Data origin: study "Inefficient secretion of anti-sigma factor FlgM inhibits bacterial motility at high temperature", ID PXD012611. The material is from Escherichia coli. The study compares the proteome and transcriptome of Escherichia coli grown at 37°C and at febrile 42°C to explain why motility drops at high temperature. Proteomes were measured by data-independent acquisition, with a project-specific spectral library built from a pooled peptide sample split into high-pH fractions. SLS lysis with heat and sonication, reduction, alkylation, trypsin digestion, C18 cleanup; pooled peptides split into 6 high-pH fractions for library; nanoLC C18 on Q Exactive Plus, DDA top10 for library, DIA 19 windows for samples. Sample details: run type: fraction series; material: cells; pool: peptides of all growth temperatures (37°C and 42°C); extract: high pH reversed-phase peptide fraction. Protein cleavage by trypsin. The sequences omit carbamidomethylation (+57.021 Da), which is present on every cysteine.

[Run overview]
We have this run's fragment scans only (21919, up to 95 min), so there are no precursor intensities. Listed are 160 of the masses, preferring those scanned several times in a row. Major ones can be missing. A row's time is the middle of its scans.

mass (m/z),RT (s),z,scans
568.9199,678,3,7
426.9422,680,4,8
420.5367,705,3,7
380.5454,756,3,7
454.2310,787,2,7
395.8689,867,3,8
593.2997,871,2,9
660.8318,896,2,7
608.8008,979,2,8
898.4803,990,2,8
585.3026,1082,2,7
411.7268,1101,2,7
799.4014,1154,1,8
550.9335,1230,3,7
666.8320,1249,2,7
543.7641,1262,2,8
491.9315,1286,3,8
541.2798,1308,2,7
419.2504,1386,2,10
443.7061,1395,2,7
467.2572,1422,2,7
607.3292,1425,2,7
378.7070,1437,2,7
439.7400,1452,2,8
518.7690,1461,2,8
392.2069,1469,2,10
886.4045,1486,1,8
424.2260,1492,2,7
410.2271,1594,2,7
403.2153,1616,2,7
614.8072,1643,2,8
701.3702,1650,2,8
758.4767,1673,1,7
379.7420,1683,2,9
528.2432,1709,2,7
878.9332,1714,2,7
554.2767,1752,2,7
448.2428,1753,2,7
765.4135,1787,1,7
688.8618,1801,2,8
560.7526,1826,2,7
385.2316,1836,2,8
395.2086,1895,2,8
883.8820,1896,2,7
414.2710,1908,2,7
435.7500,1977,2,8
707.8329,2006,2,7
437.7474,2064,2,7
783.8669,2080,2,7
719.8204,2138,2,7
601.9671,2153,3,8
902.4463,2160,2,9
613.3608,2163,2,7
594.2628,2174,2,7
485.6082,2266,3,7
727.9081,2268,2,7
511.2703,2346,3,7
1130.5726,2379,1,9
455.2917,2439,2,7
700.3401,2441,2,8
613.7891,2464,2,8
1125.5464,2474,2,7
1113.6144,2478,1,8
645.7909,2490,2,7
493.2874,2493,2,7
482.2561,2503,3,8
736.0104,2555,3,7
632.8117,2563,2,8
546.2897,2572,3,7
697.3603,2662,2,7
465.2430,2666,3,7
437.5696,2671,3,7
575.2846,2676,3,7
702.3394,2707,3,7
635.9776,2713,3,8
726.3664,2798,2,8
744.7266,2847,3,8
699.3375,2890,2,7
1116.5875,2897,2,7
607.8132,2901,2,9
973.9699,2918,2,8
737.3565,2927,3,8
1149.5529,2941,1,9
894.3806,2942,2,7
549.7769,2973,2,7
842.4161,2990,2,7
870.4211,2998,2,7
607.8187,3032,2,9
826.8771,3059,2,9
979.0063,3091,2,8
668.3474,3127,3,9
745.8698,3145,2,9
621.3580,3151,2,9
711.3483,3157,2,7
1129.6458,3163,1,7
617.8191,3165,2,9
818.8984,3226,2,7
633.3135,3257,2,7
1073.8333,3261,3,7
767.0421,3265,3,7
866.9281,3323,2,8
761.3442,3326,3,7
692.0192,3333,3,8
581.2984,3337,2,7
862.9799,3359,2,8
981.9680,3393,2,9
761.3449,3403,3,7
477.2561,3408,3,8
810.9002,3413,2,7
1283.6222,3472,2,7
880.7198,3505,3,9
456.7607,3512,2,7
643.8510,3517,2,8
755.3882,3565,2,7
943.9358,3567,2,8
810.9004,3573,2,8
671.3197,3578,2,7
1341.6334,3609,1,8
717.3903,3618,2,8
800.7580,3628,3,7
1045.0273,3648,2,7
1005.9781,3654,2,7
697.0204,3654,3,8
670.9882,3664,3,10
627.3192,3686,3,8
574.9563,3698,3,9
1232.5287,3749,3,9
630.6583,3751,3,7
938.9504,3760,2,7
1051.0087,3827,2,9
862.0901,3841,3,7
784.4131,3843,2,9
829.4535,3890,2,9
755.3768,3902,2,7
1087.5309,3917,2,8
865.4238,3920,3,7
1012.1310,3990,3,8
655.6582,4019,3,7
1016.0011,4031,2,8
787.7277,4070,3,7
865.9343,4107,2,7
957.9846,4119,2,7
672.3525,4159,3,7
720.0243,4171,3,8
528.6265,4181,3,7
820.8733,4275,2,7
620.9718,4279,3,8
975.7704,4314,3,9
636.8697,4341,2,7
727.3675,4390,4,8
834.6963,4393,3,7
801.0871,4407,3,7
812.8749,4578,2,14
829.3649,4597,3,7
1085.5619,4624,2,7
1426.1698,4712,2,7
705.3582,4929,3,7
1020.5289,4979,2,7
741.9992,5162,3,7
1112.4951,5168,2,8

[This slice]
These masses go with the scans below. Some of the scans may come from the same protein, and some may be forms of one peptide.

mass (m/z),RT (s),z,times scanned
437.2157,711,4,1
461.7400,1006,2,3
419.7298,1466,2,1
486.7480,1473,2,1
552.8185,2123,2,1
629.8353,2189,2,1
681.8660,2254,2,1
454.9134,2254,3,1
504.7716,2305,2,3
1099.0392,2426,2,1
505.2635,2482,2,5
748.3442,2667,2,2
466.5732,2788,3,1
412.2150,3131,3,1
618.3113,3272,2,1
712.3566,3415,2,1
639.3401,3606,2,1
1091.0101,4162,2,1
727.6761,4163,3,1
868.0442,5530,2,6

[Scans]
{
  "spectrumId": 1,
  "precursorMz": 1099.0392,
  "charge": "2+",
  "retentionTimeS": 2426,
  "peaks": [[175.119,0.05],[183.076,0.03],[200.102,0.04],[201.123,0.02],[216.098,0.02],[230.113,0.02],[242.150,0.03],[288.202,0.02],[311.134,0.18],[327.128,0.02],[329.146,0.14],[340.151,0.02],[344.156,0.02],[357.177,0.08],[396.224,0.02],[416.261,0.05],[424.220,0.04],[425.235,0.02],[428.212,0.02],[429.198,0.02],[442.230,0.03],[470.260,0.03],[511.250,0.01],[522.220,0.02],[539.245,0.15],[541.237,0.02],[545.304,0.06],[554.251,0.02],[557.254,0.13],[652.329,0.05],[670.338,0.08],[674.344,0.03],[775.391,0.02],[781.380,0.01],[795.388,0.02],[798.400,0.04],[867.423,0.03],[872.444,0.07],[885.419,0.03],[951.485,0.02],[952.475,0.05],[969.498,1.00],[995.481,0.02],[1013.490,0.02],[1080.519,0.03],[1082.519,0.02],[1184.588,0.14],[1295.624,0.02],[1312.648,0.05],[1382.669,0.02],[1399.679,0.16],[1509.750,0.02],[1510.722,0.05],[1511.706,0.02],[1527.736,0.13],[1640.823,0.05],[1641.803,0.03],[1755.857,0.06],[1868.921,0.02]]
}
Labelled peaks:
- 175.119: y1 +R
- 288.202: y2 +L
- 416.261: y3 +Q
- 545.304: y4 +E
- 674.344: y5 +E
- 775.391: y6 +T
- 872.444: y7 +P
- 969.498: y8 +P
- 1184.588: y10 +SQ
- 1312.648: y11 +Q
- 1399.679: y12 +S
- 1527.736: y13 +Q
- 1640.823: y14 +I
- 1755.857: y15 +D
- 1868.921: y16 +L
- 329.146: b3 +EAQ
- 442.230: b4 +L
- 557.254: b5 +D
- 670.338: b6 +I
- 798.400: b7 +Q
- 1013.490: b9 +SQ
- 951.485: y8-H2O
- 952.475: y8-NH3
- 1080.519: y9-NH3
- 1295.624: y11-NH3
- 1510.722: y13-NH3
- 183.076: b2-H2O
- 311.134: b3-H2O
- 424.220: b4-H2O
- 539.245: b5-H2O
- 652.329: b6-H2O
- 781.380: b7-NH3
- 867.423: b8-H2O
- 995.481: b9-H2O
- 1082.519: b10-H2O
- 200.102: internal-AQ
- 216.098: internal-QS
- 242.150: internal-QL
- 344.156: internal-QSQ
- 357.177: internal-QLD
- 428.212: internal-AQLD
- 470.260: internal-QLDI
Leading candidate: EAQLDIQSQSQPPTEEQLR
ID confidence: 0.99

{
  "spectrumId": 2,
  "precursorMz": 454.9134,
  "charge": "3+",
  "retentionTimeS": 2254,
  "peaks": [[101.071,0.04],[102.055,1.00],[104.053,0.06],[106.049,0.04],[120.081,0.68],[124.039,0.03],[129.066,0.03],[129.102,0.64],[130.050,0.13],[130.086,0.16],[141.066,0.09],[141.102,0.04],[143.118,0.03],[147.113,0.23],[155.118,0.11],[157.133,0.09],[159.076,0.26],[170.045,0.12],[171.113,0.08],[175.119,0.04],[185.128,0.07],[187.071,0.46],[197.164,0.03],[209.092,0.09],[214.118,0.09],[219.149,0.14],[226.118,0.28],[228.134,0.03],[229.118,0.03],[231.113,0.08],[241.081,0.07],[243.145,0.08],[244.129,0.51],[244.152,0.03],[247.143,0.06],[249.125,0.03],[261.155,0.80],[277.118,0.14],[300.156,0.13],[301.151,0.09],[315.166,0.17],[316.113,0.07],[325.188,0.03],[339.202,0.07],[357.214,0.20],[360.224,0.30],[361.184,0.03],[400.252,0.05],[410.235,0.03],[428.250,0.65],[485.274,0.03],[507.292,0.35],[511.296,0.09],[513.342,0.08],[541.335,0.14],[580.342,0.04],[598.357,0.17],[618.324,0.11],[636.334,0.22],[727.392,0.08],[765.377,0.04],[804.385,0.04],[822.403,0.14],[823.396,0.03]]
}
Labelled peaks:
- 147.113: y1 +K
- 261.155: y2 +N
- 360.224: y3 +V
- 507.292: y4 +F
- 636.334: y5 +E
- 765.377: y6 +E
- 822.403: y7 +G
- 244.129: b2 +KD
- 357.214: b3 +I
- 428.250: b4 +A
- 541.335: b5 +L
- 598.357: b6 +G
- 727.392: b7 +E
- 129.102: y1-H2O
- 130.086: y1-NH3
- 243.145: y2-H2O
- 618.324: y5-H2O
- 804.385: y7-H2O
- 226.118: b2-H2O
- 339.202: b3-H2O
- 410.235: b4-H2O
- 580.342: b6-H2O
- 513.342: a5
- 143.118: internal-LG-CO
- 157.133: internal-IA-CO
- 159.076: internal-GE-CO
- 171.113: internal-LG
- 185.128: internal-IA
- 187.071: internal-GE
- 214.118: internal-VN
- 219.149: internal-FV-CO
- 229.118: internal-DI
- 247.143: internal-FV
- 249.125: internal-EF-CO
- 277.118: internal-EF
- 300.156: internal-DIA
- 316.113: internal-GEE
- 361.184: internal-FVN
- 102.055: imm(E)
- 120.081: imm(F)
Leading candidate: KDIALGEEFVNK
ID confidence: 0.99

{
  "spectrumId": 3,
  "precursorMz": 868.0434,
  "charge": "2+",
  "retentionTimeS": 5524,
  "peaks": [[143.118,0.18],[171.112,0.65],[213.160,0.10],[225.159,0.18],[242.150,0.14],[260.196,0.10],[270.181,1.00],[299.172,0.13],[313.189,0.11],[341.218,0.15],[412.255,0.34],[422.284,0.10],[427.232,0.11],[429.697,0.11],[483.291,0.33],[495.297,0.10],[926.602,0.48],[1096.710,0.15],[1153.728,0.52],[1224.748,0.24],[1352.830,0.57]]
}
Labelled peaks:
- 260.196: y2 +LK
- 926.602: y9
- 1096.710: y11 +GI
- 1153.728: y12 +G
- 1352.830: y15 +GAA
- 171.112: b2 +VA
- 270.181: b3 +V
- 143.118: a2
- 213.160: internal-VL
- 242.150: internal-LGA
- 299.172: internal-IGQ
- 313.189: internal-QAL
- 341.218: internal-AVLG
Leading candidate: VAVLGAAGGIGQALALLLK
ID confidence: 0.90

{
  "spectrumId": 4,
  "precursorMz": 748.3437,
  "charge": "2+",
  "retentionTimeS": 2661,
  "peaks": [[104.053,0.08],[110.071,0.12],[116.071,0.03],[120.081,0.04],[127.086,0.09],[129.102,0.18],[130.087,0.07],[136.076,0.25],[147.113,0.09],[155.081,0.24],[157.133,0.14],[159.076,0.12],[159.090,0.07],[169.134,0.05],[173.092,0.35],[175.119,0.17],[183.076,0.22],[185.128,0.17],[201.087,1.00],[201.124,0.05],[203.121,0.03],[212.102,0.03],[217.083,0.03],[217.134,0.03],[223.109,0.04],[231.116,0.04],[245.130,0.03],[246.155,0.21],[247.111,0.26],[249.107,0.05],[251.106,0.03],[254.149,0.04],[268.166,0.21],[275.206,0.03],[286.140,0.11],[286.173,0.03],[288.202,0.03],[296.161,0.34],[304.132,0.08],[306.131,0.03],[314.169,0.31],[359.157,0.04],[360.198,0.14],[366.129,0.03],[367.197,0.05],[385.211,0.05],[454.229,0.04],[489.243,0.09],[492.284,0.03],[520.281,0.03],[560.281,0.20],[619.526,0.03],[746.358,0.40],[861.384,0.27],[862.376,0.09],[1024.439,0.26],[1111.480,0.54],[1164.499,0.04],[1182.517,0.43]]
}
Labelled peaks:
- 175.119: y1 +R
- 246.155: y2 +A
- 360.198: y3 +N
- 489.243: y4 +E
- 560.281: y5 +A
- 746.358: y6 +W
- 861.384: y7 +D
- 1024.439: y8 +Y
- 1111.480: y9 +S
- 1182.517: y10 +A
- 201.087: b2 +EA
- 314.169: b3 +I
- 385.211: b4 +A
- 1164.499: y10-H2O
- 183.076: b2-H2O
- 296.161: b3-H2O
- 367.197: b4-H2O
- 454.229: b5-H2O
- 173.092: a2
- 286.173: a3
- 157.133: internal-AI-CO
- 159.076: internal-AS
- 185.128: internal-AI
- 366.129: internal-SYD
- 136.076: imm(Y)
- 159.090: imm(W)
Leading candidate: EAIASYDWAENAR
ID confidence: 0.99

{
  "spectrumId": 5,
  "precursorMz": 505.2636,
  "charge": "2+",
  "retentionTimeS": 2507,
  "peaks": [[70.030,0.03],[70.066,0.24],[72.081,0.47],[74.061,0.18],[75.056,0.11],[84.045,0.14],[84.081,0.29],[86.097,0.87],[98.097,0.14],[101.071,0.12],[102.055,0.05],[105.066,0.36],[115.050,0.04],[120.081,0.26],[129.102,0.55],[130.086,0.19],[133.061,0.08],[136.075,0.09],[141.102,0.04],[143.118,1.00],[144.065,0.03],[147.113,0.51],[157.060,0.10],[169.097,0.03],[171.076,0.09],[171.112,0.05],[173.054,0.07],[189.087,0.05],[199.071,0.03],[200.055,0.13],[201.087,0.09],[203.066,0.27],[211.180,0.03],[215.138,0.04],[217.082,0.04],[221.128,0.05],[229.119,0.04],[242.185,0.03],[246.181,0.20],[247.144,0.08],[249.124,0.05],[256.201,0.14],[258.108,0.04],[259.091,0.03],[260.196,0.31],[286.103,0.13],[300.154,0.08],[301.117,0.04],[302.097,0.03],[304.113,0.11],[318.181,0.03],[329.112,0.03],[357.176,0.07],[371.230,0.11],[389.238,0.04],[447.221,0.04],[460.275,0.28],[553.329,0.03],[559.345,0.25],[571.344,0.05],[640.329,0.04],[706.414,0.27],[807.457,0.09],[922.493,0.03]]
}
Labelled peaks:
- 147.113: y1 +K
- 260.196: y2 +L
- 389.238: y3 +E
- 460.275: y4 +A
- 559.345: y5 +V
- 706.414: y6 +F
- 807.457: y7 +T
- 922.493: y8 +N(+0.98)
- 203.066: b2 +SN(+0.98)
- 304.113: b3 +T
- 129.102: y1-H2O
- 130.086: y1-NH3
- 242.185: y2-H2O
- 371.230: y3-H2O
- 286.103: b3-H2O
- 143.118: internal-VA-CO
- 171.112: internal-VA
- 189.087: internal-N(+0.98)T-CO
- 199.071: internal-N(+0.98)T-H2O
- 201.087: internal-AE
- 217.082: internal-N(+0.98)T
- 221.128: internal-TF-CO
- 247.144: internal-FV
- 249.124: internal-TF
- 300.154: internal-VAE
- 318.181: internal-FVA
- 447.221: internal-FVAE
- 72.081: imm(V)
- 74.061: imm(T)
- 84.045: imm(E-H2O)
- 84.081: imm(K-NH3)
- 86.097: imm(L/I)
- 102.055: imm(E)
- 120.081: imm(F)
Leading candidate: SN(+0.98)TFVAELK
ID confidence: 0.99

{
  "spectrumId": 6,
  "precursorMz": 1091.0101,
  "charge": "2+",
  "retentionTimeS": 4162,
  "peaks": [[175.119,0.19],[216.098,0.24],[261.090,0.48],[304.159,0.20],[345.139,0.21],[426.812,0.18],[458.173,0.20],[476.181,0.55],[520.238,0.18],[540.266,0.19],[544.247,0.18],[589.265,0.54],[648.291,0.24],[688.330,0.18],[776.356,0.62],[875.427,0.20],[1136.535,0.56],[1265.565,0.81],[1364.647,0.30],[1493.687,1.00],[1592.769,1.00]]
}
Labelled peaks:
- 175.119: y1 +R
- 304.159: y2 +E
- 520.238: y4 +SE
- 648.291: y5 +Q
- 776.356: y6 +Q
- 875.427: y7 +V
- 1136.535: y9 +NF
- 1265.565: y10 +E
- 1364.647: y11 +V
- 1493.687: y12 +E
- 1592.769: y13 +V
- 261.090: b2 +ME
- 476.181: b4 +TN
- 589.265: b5 +I
- 688.330: b6 +V
- 458.173: b4-H2O
- 216.098: internal-TN
- 345.139: internal-ETN
Leading candidate: METNIVEVENFVQQSEER
ID confidence: 0.99

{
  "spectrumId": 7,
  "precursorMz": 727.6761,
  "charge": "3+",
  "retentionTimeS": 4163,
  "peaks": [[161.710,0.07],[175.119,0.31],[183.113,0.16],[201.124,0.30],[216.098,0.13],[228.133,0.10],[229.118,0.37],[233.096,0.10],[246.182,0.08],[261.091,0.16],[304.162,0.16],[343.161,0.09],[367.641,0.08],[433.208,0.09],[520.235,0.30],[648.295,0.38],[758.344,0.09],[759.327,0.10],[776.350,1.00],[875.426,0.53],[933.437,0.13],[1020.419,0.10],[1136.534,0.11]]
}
Same neutral mass as scan 6, in a different charge state and at about the same time. The peaks in common include scan 6's b2, y1, y2, y4, y5, y6, y7 and y9.
Labelled peaks:
- 175.119: y1 +R
- 304.162: y2 +E
- 433.208: y3 +E
- 520.235: y4 +S
- 648.295: y5 +Q
- 776.350: y6 +Q
- 875.426: y7 +V
- 1136.534: y9 +NF
- 261.091: b2 +ME
- 758.344: y6-H2O
- 759.327: y6-NH3
- 233.096: a2
- 201.124: internal-VE-CO
- 216.098: internal-TN
- 228.133: internal-NI
- 229.118: internal-VE
- 343.161: internal-VEN
Leading candidate: METNIVEVENFVQQSEER
ID confidence: 0.99

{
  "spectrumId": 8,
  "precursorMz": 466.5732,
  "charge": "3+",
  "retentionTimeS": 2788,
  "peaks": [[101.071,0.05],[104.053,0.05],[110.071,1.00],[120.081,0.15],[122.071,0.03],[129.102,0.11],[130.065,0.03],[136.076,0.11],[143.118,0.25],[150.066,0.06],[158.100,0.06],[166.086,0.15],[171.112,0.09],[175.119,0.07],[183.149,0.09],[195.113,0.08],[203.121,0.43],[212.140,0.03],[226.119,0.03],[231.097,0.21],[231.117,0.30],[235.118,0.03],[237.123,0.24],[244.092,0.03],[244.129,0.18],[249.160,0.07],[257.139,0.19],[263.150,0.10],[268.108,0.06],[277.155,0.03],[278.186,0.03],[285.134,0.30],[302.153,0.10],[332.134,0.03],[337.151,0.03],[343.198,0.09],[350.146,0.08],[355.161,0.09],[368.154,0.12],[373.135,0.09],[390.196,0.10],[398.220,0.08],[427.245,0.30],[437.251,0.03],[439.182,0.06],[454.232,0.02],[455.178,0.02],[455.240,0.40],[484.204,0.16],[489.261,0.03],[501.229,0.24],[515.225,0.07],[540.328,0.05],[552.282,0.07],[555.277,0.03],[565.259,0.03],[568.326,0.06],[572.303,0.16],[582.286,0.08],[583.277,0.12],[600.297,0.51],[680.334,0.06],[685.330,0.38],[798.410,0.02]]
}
Labelled peaks:
- 231.097: y2 +PD
- 368.154: y3 +H
- 515.225: y4 +F
- 685.330: y6 +GI
- 798.410: y7 +I
- 244.129: b2 +KD
- 501.229: b4 +EQ
- 600.297: b5 +V
- 350.146: y3-H2O
- 226.119: b2-H2O
- 355.161: b3-H2O
- 484.204: b4-NH3
- 582.286: b5-H2O
- 583.277: b5-NH3
- 572.303: a5
- 143.118: internal-IG-CO
- 171.112: internal-IG
- 235.118: internal-HP
- 257.139: internal-FH-CO
- 285.134: internal-FH
- 373.135: internal-DEQ
- 398.220: internal-IFH
- 455.240: internal-GIFH
- 101.071: imm(Q)
- 110.071: imm(H)
- 120.081: imm(F)
Leading candidate: KDEQVIGIFHPD
ID confidence: 0.99

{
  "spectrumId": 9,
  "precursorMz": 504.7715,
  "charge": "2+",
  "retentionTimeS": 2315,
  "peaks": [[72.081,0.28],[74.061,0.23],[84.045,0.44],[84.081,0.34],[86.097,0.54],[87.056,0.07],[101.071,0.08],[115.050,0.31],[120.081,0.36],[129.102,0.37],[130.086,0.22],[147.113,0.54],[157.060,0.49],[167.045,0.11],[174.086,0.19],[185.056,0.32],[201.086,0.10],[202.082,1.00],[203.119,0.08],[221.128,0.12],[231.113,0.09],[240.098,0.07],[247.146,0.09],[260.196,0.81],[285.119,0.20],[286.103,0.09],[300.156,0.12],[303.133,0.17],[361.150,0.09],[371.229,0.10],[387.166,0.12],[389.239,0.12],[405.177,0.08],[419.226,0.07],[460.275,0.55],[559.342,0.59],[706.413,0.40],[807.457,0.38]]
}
Compared with scan 5, this peptide measures about 0.98 Da lighter. Recurring here: scan 5's y1, y2, y3, y4, y5, y6 and y7. Moved by the same mass: that scan's b2 to 202.082, b3 to 303.133.
Labelled peaks:
- 147.113: y1 +K
- 260.196: y2 +L
- 389.239: y3 +E
- 460.275: y4 +A
- 559.342: y5 +V
- 706.413: y6 +F
- 807.457: y7 +T
- 202.082: b2 +SN
- 303.133: b3 +T
- 129.102: y1-H2O
- 130.086: y1-NH3
- 371.229: y3-H2O
- 185.056: b2-NH3
- 285.119: b3-H2O
- 286.103: b3-NH3
- 174.086: a2
- 201.086: internal-AE
- 247.146: internal-FV
- 300.156: internal-VAE
- 419.226: internal-TFVA
- 72.081: imm(V)
- 74.061: imm(T)
- 84.045: imm(E-H2O)
- 84.081: imm(K-NH3)
- 86.097: imm(L/I)
- 87.056: imm(N)
- 120.081: imm(F)
Leading candidate: SNTFVAELK
ID confidence: 0.99

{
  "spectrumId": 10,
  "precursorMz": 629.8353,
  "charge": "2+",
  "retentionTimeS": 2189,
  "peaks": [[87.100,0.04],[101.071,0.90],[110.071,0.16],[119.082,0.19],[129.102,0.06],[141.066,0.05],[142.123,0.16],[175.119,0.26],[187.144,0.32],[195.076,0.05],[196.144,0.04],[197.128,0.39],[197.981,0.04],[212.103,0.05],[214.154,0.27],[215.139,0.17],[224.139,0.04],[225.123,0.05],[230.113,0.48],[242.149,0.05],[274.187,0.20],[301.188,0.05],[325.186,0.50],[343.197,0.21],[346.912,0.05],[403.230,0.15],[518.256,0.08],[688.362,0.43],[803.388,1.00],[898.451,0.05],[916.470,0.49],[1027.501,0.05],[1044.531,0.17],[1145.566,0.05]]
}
Labelled peaks:
- 175.119: y1 +R
- 274.187: y2 +V
- 403.230: y3 +E
- 518.256: y4 +D
- 688.362: y6 +GI
- 803.388: y7 +N(+0.98)
- 916.470: y8 +I
- 1044.531: y9 +Q
- 215.139: b2 +IT
- 343.197: b3 +Q
- 1027.501: y9-NH3
- 197.128: b2-H2O
- 325.186: b3-H2O
- 187.144: a2
- 212.103: internal-TQ-H2O
- 214.154: internal-QI-CO
- 230.113: internal-TQ
- 242.149: internal-QI
- 101.071: imm(Q)
Leading candidate: ITQIN(+0.98)GIDEVR
ID confidence: 0.99

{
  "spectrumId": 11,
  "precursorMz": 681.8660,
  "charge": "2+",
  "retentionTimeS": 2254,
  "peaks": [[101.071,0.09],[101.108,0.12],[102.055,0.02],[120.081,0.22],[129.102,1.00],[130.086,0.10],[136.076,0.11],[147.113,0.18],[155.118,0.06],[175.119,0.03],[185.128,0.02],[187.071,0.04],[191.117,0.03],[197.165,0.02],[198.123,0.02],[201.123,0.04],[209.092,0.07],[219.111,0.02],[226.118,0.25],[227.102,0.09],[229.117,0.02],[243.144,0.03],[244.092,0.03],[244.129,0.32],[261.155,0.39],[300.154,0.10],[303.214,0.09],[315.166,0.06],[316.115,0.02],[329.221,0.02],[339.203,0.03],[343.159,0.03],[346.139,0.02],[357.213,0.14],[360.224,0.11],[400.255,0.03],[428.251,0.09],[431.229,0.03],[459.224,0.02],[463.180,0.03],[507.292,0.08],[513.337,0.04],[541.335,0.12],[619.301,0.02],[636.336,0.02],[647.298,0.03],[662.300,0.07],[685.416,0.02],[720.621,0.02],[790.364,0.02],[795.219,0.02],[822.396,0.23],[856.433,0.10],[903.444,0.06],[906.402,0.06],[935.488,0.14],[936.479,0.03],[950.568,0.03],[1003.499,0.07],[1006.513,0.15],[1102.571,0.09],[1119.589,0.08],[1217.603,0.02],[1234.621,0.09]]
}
Same neutral mass as scan 2, in a different charge state and at about the same time. Recurring here: scan 2's b4, b5, y1, y2, y3, y4, y5 and y7.
Labelled peaks:
- 147.113: y1 +K
- 261.155: y2 +N
- 360.224: y3 +V
- 507.292: y4 +F
- 636.336: y5 +E
- 822.396: y7 +GE
- 935.488: y8 +L
- 1006.513: y9 +A
- 1119.589: y10 +I
- 1234.621: y11 +D
- 244.129: b2 +KD
- 357.213: b3 +I
- 428.251: b4 +A
- 541.335: b5 +L
- 856.433: b8 +GEE
- 1003.499: b9 +F
- 1102.571: b10 +V
- 129.102: y1-H2O
- 130.086: y1-NH3
- 243.144: y2-H2O
- 619.301: y5-NH3
- 1217.603: y11-NH3
- 226.118: b2-H2O
- 227.102: b2-NH3
- 339.203: b3-H2O
- 101.108: a1
- 329.221: a3
- 400.255: a4
- 513.337: a5
- 185.128: internal-IA
- 187.071: internal-GE
- 201.123: internal-DI-CO
- 229.117: internal-DI
- 300.154: internal-DIA
- 316.115: internal-GEE
- 463.180: internal-GEEF
- 102.055: imm(E)
- 120.081: imm(F)
Leading candidate: KDIALGEEFVNK
ID confidence: 0.99

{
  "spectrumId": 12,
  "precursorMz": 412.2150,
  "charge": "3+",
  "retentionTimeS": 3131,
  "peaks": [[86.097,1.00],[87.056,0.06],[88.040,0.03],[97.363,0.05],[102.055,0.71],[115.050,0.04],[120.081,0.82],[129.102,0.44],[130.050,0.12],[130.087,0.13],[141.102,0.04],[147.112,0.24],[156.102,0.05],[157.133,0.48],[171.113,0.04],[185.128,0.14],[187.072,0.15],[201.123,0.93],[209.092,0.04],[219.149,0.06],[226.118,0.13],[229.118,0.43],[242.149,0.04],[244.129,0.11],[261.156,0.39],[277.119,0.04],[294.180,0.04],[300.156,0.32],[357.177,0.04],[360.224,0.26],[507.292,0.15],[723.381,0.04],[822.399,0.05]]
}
Against scan 11, this peptide measures about 128.09 Da lighter. Recurring here: that scan's y1, y2, y3, y4 and y7. Moved by the same mass: scan 11's b3 to 229.118 (b2 here), b4 to 300.156 (b3 here).
Labelled peaks:
- 147.112: y1 +K
- 261.156: y2 +N
- 360.224: y3 +V
- 507.292: y4 +F
- 822.399: y7 +GEE
- 229.118: b2 +DI
- 300.156: b3 +A
- 129.102: y1-H2O
- 130.087: y1-NH3
- 244.129: y2-NH3
- 88.040: a1
- 201.123: a2
- 157.133: internal-IA-CO
- 171.113: internal-LG
- 185.128: internal-IA
- 187.072: internal-GE
- 242.149: internal-ALG
- 277.119: internal-EF
- 86.097: imm(L/I)
- 87.056: imm(N)
- 102.055: imm(E)
- 120.081: imm(F)
Leading candidate: DIALGEEFVNK
ID confidence: 0.99

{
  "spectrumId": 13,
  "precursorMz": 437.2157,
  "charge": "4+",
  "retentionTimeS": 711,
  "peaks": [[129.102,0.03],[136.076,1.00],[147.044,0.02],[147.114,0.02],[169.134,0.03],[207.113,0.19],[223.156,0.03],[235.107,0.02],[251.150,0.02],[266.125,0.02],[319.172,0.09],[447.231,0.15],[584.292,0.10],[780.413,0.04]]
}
Labelled peaks:
- 319.172: y3 +SGR
- 447.231: y4 +Q
- 584.292: y5 +H
- 780.413: y7 +PV
- 235.107: b2 +YA
- 207.113: a2
- 223.156: internal-HL-CO
- 251.150: internal-HL
- 266.125: internal-HQ
- 136.076: imm(Y)
Leading candidate: YAQEHHLSPVHQSGR
ID confidence: 0.90

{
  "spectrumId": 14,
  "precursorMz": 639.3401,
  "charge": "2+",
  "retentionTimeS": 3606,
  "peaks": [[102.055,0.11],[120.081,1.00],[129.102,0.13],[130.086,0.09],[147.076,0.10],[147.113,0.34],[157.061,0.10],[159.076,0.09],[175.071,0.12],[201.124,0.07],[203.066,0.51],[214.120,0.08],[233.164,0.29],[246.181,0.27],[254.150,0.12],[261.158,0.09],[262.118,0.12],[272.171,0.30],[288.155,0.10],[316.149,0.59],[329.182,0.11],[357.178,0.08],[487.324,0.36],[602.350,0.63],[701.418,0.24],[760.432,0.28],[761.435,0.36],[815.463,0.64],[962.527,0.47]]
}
Labelled peaks:
- 147.113: y1 +K
- 246.181: y2 +V
- 487.324: y5 +AGI
- 602.350: y6 +N(+0.98)
- 701.418: y7 +V
- 815.463: y8 +N
- 962.527: y9 +F
- 203.066: b2 +SD
- 316.149: b3 +L
- 129.102: y1-H2O
- 130.086: y1-NH3
- 175.071: a2
- 288.155: a3
- 214.120: internal-NV
- 233.164: internal-LF-CO
- 261.158: internal-LF
- 262.118: internal-FN
- 357.178: internal-N(+0.98)AGI
- 120.081: imm(F)
Leading candidate: SDLFNVN(+0.98)AGIVK
ID confidence: 0.99

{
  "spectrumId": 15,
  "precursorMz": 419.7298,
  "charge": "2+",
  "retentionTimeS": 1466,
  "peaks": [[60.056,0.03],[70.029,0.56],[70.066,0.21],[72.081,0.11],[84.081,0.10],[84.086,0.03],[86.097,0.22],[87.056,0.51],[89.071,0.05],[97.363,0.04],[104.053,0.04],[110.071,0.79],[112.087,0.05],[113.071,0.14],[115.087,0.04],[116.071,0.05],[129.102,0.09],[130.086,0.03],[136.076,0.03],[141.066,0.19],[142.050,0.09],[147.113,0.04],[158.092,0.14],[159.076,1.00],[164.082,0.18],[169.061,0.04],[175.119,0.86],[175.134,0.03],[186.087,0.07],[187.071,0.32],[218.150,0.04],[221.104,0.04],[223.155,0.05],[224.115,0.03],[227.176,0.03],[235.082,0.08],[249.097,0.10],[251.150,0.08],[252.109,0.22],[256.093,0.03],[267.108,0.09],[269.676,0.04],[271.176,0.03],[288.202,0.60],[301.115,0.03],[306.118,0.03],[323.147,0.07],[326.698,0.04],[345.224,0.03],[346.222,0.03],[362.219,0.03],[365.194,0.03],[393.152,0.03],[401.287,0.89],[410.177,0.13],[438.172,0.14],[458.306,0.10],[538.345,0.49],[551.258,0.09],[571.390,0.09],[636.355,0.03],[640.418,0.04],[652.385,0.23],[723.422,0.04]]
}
Labelled peaks:
- 175.119: y1 +R
- 288.202: y2 +I
- 538.345: y4 +IH
- 269.676: y4²⁺
- 652.385: y5 +N
- 326.698: y5²⁺
- 723.422: y6 +A
- 362.219: y6²⁺
- 187.071: b2 +DA
- 301.115: b3 +N
- 551.258: b5 +IH
- 158.092: y1-NH3
- 271.176: y2-NH3
- 169.061: b2-H2O
- 159.076: a2
- 186.087: internal-AN
- 223.155: internal-IH-CO
- 251.150: internal-IH
- 365.194: internal-NIH
- 86.097: imm(L/I)
- 87.056: imm(N)
- 110.071: imm(H)
- 112.087: imm(R-NH3)
Leading candidate: DANIHIR
ID confidence: 0.45
Also possible: DAINHIR (prob. 0.30)
The peaks leave doubt about the order of one residue pair.

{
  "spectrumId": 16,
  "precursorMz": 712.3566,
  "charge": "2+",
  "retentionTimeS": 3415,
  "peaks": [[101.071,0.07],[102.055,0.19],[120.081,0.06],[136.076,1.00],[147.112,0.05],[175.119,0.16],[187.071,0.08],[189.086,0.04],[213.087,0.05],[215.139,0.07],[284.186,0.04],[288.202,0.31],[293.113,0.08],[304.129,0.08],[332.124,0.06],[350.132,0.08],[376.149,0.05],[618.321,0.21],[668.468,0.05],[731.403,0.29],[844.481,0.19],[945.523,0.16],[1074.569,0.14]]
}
Labelled peaks:
- 175.119: y1 +R
- 288.202: y2 +L
- 618.321: y5 +NTD
- 731.403: y6 +L
- 844.481: y7 +L
- 945.523: y8 +T
- 1074.569: y9 +E
- 187.071: b2 +EG
- 350.132: b3 +Y
- 332.124: b3-H2O
- 102.055: a1
- 215.139: internal-TL
- 293.113: internal-YE
- 136.076: imm(Y)
Leading candidate: EGYETLLNTDLR
ID confidence: 0.99

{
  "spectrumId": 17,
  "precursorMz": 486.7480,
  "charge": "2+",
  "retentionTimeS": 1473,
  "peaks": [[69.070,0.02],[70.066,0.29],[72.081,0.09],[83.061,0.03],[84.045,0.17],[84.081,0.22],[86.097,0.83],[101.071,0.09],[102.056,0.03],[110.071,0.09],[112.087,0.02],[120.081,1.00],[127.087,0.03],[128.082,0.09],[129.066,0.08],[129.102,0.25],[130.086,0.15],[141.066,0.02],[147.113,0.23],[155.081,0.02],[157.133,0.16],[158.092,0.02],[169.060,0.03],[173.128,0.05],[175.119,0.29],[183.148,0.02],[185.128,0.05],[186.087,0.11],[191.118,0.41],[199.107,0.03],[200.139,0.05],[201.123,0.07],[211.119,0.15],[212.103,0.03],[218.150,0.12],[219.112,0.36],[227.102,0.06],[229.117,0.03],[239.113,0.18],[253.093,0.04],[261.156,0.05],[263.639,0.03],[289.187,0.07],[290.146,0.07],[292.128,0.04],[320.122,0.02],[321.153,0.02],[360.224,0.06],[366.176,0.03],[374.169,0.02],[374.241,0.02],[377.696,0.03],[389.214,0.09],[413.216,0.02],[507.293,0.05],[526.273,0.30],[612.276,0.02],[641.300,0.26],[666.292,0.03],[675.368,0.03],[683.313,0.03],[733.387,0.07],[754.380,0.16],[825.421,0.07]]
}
Labelled peaks:
- 175.119: y1 +R
- 290.146: y2 +D
- 389.214: y3 +V
- 526.273: y4 +H
- 263.639: y4²⁺
- 641.300: y5 +D
- 321.153: y5²⁺
- 754.380: y6 +I
- 377.696: y6²⁺
- 825.421: y7 +A
- 413.216: y7²⁺
- 219.112: b2 +FA
- 158.092: y1-NH3
- 191.118: a2
- 157.133: internal-AI-CO
- 185.128: internal-AI
- 201.123: internal-ID-CO
- 229.117: internal-ID
- 253.093: internal-DH
- 366.176: internal-IDH
- 72.081: imm(V)
- 86.097: imm(L/I)
- 110.071: imm(H)
- 112.087: imm(R-NH3)
- 120.081: imm(F)
Leading candidate: FAIDHVDR
ID confidence: 0.99

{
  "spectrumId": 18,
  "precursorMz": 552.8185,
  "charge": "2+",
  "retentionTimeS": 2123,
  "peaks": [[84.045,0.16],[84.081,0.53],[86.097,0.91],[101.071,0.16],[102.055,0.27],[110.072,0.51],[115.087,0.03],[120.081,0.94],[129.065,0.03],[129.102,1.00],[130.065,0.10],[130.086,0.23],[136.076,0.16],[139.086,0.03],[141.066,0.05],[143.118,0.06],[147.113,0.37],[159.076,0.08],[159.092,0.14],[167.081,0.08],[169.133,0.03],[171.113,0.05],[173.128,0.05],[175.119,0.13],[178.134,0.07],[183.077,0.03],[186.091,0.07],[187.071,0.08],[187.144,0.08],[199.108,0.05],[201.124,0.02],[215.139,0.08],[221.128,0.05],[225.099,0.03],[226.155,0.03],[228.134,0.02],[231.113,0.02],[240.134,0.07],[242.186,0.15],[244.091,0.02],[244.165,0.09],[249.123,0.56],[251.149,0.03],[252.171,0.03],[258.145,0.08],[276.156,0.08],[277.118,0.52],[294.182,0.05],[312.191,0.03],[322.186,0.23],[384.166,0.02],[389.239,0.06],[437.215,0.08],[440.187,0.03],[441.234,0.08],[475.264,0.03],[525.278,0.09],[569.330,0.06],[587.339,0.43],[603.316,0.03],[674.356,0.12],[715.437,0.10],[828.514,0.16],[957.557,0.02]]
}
Labelled peaks:
- 147.113: y1 +K
- 276.156: y2 +E
- 389.239: y3 +L
- 587.339: y5 +PT
- 715.437: y6 +K
- 828.514: y7 +L
- 957.557: y8 +E
- 277.118: b2 +FE
- 129.102: y1-H2O
- 130.086: y1-NH3
- 258.145: y2-H2O
- 569.330: y5-H2O
- 249.123: a2
- 171.113: internal-PT-CO
- 187.144: internal-TL-CO
- 199.108: internal-PT
- 215.139: internal-TL
- 226.155: internal-KP
- 242.186: internal-LK
- 294.182: internal-PTL-H2O
- 312.191: internal-PTL
- 441.234: internal-PTLE
- 84.045: imm(E-H2O)
- 84.081: imm(K-NH3)
- 86.097: imm(L/I)
- 102.055: imm(E)
- 120.081: imm(F)
Leading candidate: FELKPTLEK
ID confidence: 0.99

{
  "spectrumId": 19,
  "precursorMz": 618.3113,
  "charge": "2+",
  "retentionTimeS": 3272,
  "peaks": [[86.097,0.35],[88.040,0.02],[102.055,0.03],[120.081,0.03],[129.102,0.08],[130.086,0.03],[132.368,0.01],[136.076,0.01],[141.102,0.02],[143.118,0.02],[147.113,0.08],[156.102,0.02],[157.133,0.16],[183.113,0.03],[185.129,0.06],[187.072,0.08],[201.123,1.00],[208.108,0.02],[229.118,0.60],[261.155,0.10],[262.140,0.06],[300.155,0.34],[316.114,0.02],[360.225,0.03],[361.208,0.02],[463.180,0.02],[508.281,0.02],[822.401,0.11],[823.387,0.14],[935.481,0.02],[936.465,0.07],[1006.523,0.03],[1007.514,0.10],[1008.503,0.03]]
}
Against scan 12, this peptide measures about 0.98 Da heavier. Shared peaks include that scan's b2, b3 and y1. Moved by the same mass: that scan's y2 to 262.140, y3 to 361.208, y4 to 508.281, y7 to 823.387.
Labelled peaks:
- 147.113: y1 +K
- 262.140: y2 +N(+0.98)
- 361.208: y3 +V
- 508.281: y4 +F
- 823.387: y7 +GEE
- 936.465: y8 +L
- 1007.514: y9 +A
- 229.118: b2 +DI
- 300.155: b3 +A
- 129.102: y1-H2O
- 130.086: y1-NH3
- 88.040: a1
- 201.123: a2
- 157.133: internal-IA-CO
- 185.129: internal-IA
- 187.072: internal-GE
- 316.114: internal-GEE
- 463.180: internal-GEEF
- 86.097: imm(L/I)
- 102.055: imm(E)
- 120.081: imm(F)
Leading candidate: DIALGEEFVN(+0.98)K
ID confidence: 0.95

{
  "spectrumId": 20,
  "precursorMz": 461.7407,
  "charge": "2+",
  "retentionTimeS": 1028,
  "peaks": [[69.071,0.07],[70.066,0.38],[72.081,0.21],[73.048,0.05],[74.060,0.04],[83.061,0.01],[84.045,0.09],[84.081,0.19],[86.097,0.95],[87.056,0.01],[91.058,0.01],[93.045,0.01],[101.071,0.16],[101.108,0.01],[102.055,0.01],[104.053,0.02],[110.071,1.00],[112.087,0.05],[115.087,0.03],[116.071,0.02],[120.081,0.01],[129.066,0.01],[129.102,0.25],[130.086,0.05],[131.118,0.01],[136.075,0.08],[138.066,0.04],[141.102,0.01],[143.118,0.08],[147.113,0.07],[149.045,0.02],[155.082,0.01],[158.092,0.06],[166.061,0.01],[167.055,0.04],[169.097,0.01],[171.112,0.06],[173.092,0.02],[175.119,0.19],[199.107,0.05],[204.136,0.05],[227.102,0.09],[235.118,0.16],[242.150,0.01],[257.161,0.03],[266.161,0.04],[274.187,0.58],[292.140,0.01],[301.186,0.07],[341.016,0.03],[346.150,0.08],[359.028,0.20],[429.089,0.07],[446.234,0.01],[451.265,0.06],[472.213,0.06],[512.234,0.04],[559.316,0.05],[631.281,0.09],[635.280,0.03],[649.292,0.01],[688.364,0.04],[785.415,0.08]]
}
Labelled peaks:
- 175.119: y1 +R
- 274.187: y2 +V
- 446.234: y4 +GD
- 559.316: y5 +I
- 688.364: y6 +E
- 785.415: y7 +P
- 235.118: b2 +HP
- 649.292: b6
- 158.092: y1-NH3
- 257.161: y2-NH3
- 346.150: b3-H2O
- 631.281: b6-H2O
- 143.118: internal-IG-CO
- 171.112: internal-IG
- 199.107: internal-PE-CO
- 227.102: internal-PE
- 512.234: internal-PEIGD
- 70.066: imm(P)
- 72.081: imm(V)
- 84.045: imm(E-H2O)
- 86.097: imm(L/I)
- 102.055: imm(E)
- 110.071: imm(H)
- 112.087: imm(R-NH3)
Leading candidate: HPEIGDVR
ID confidence: 0.99

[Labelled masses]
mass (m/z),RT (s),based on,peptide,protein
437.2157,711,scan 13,YAQEHHLSPVHQSGR,xylA
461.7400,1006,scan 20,HPEIGDVR,gabT
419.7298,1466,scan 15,DANIHIR (only a guess),-
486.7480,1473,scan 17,FAIDHVDR,yagE
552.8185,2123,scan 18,FELKPTLEK,ytfB
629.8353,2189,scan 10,ITQIN(+0.98)GIDEVR,ftsX
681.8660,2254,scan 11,KDIALGEEFVNK,mdh
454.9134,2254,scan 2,KDIALGEEFVNK,mdh
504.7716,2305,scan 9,SNTFVAELK,mdh
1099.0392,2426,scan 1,EAQLDIQSQSQPPTEEQLR,ytfB
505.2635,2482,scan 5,SN(+0.98)TFVAELK,mdh
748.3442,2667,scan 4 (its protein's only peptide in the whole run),EAIASYDWAENAR,pldA (rests on one peptide)
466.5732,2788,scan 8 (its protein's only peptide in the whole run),KDEQVIGIFHPD,yheV (rests on one peptide)
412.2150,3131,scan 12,DIALGEEFVNK,mdh
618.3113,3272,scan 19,DIALGEEFVN(+0.98)K,mdh
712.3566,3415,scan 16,EGYETLLNTDLR,xylA
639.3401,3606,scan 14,SDLFNVN(+0.98)AGIVK,mdh
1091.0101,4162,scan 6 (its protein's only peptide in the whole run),METNIVEVENFVQQSEER,puuA (rests on one peptide)
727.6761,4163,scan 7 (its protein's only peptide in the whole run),METNIVEVENFVQQSEER,puuA (rests on one peptide)
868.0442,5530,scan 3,VAVLGAAGGIGQALALLLK,mdh

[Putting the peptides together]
- Scans 1 and 18: 2 peptides of Cell division protein YtfB (ytfB, P39310). These scans cover residues 5-13 and 62-80 of its 212 residues.
- Scans 2, 3, 5, 9, 11, 12, 14 and 19: 5 peptides of Malate dehydrogenase (mdh, P61891). These scans cover residues 3-21, 88-99, 154-162 and 301-312 of its 312 residues.
- Scans 13 and 16: 2 peptides of Xylose isomerase (xylA, P00944). These scans cover residues 192-203 and 411-425 of its 440 residues.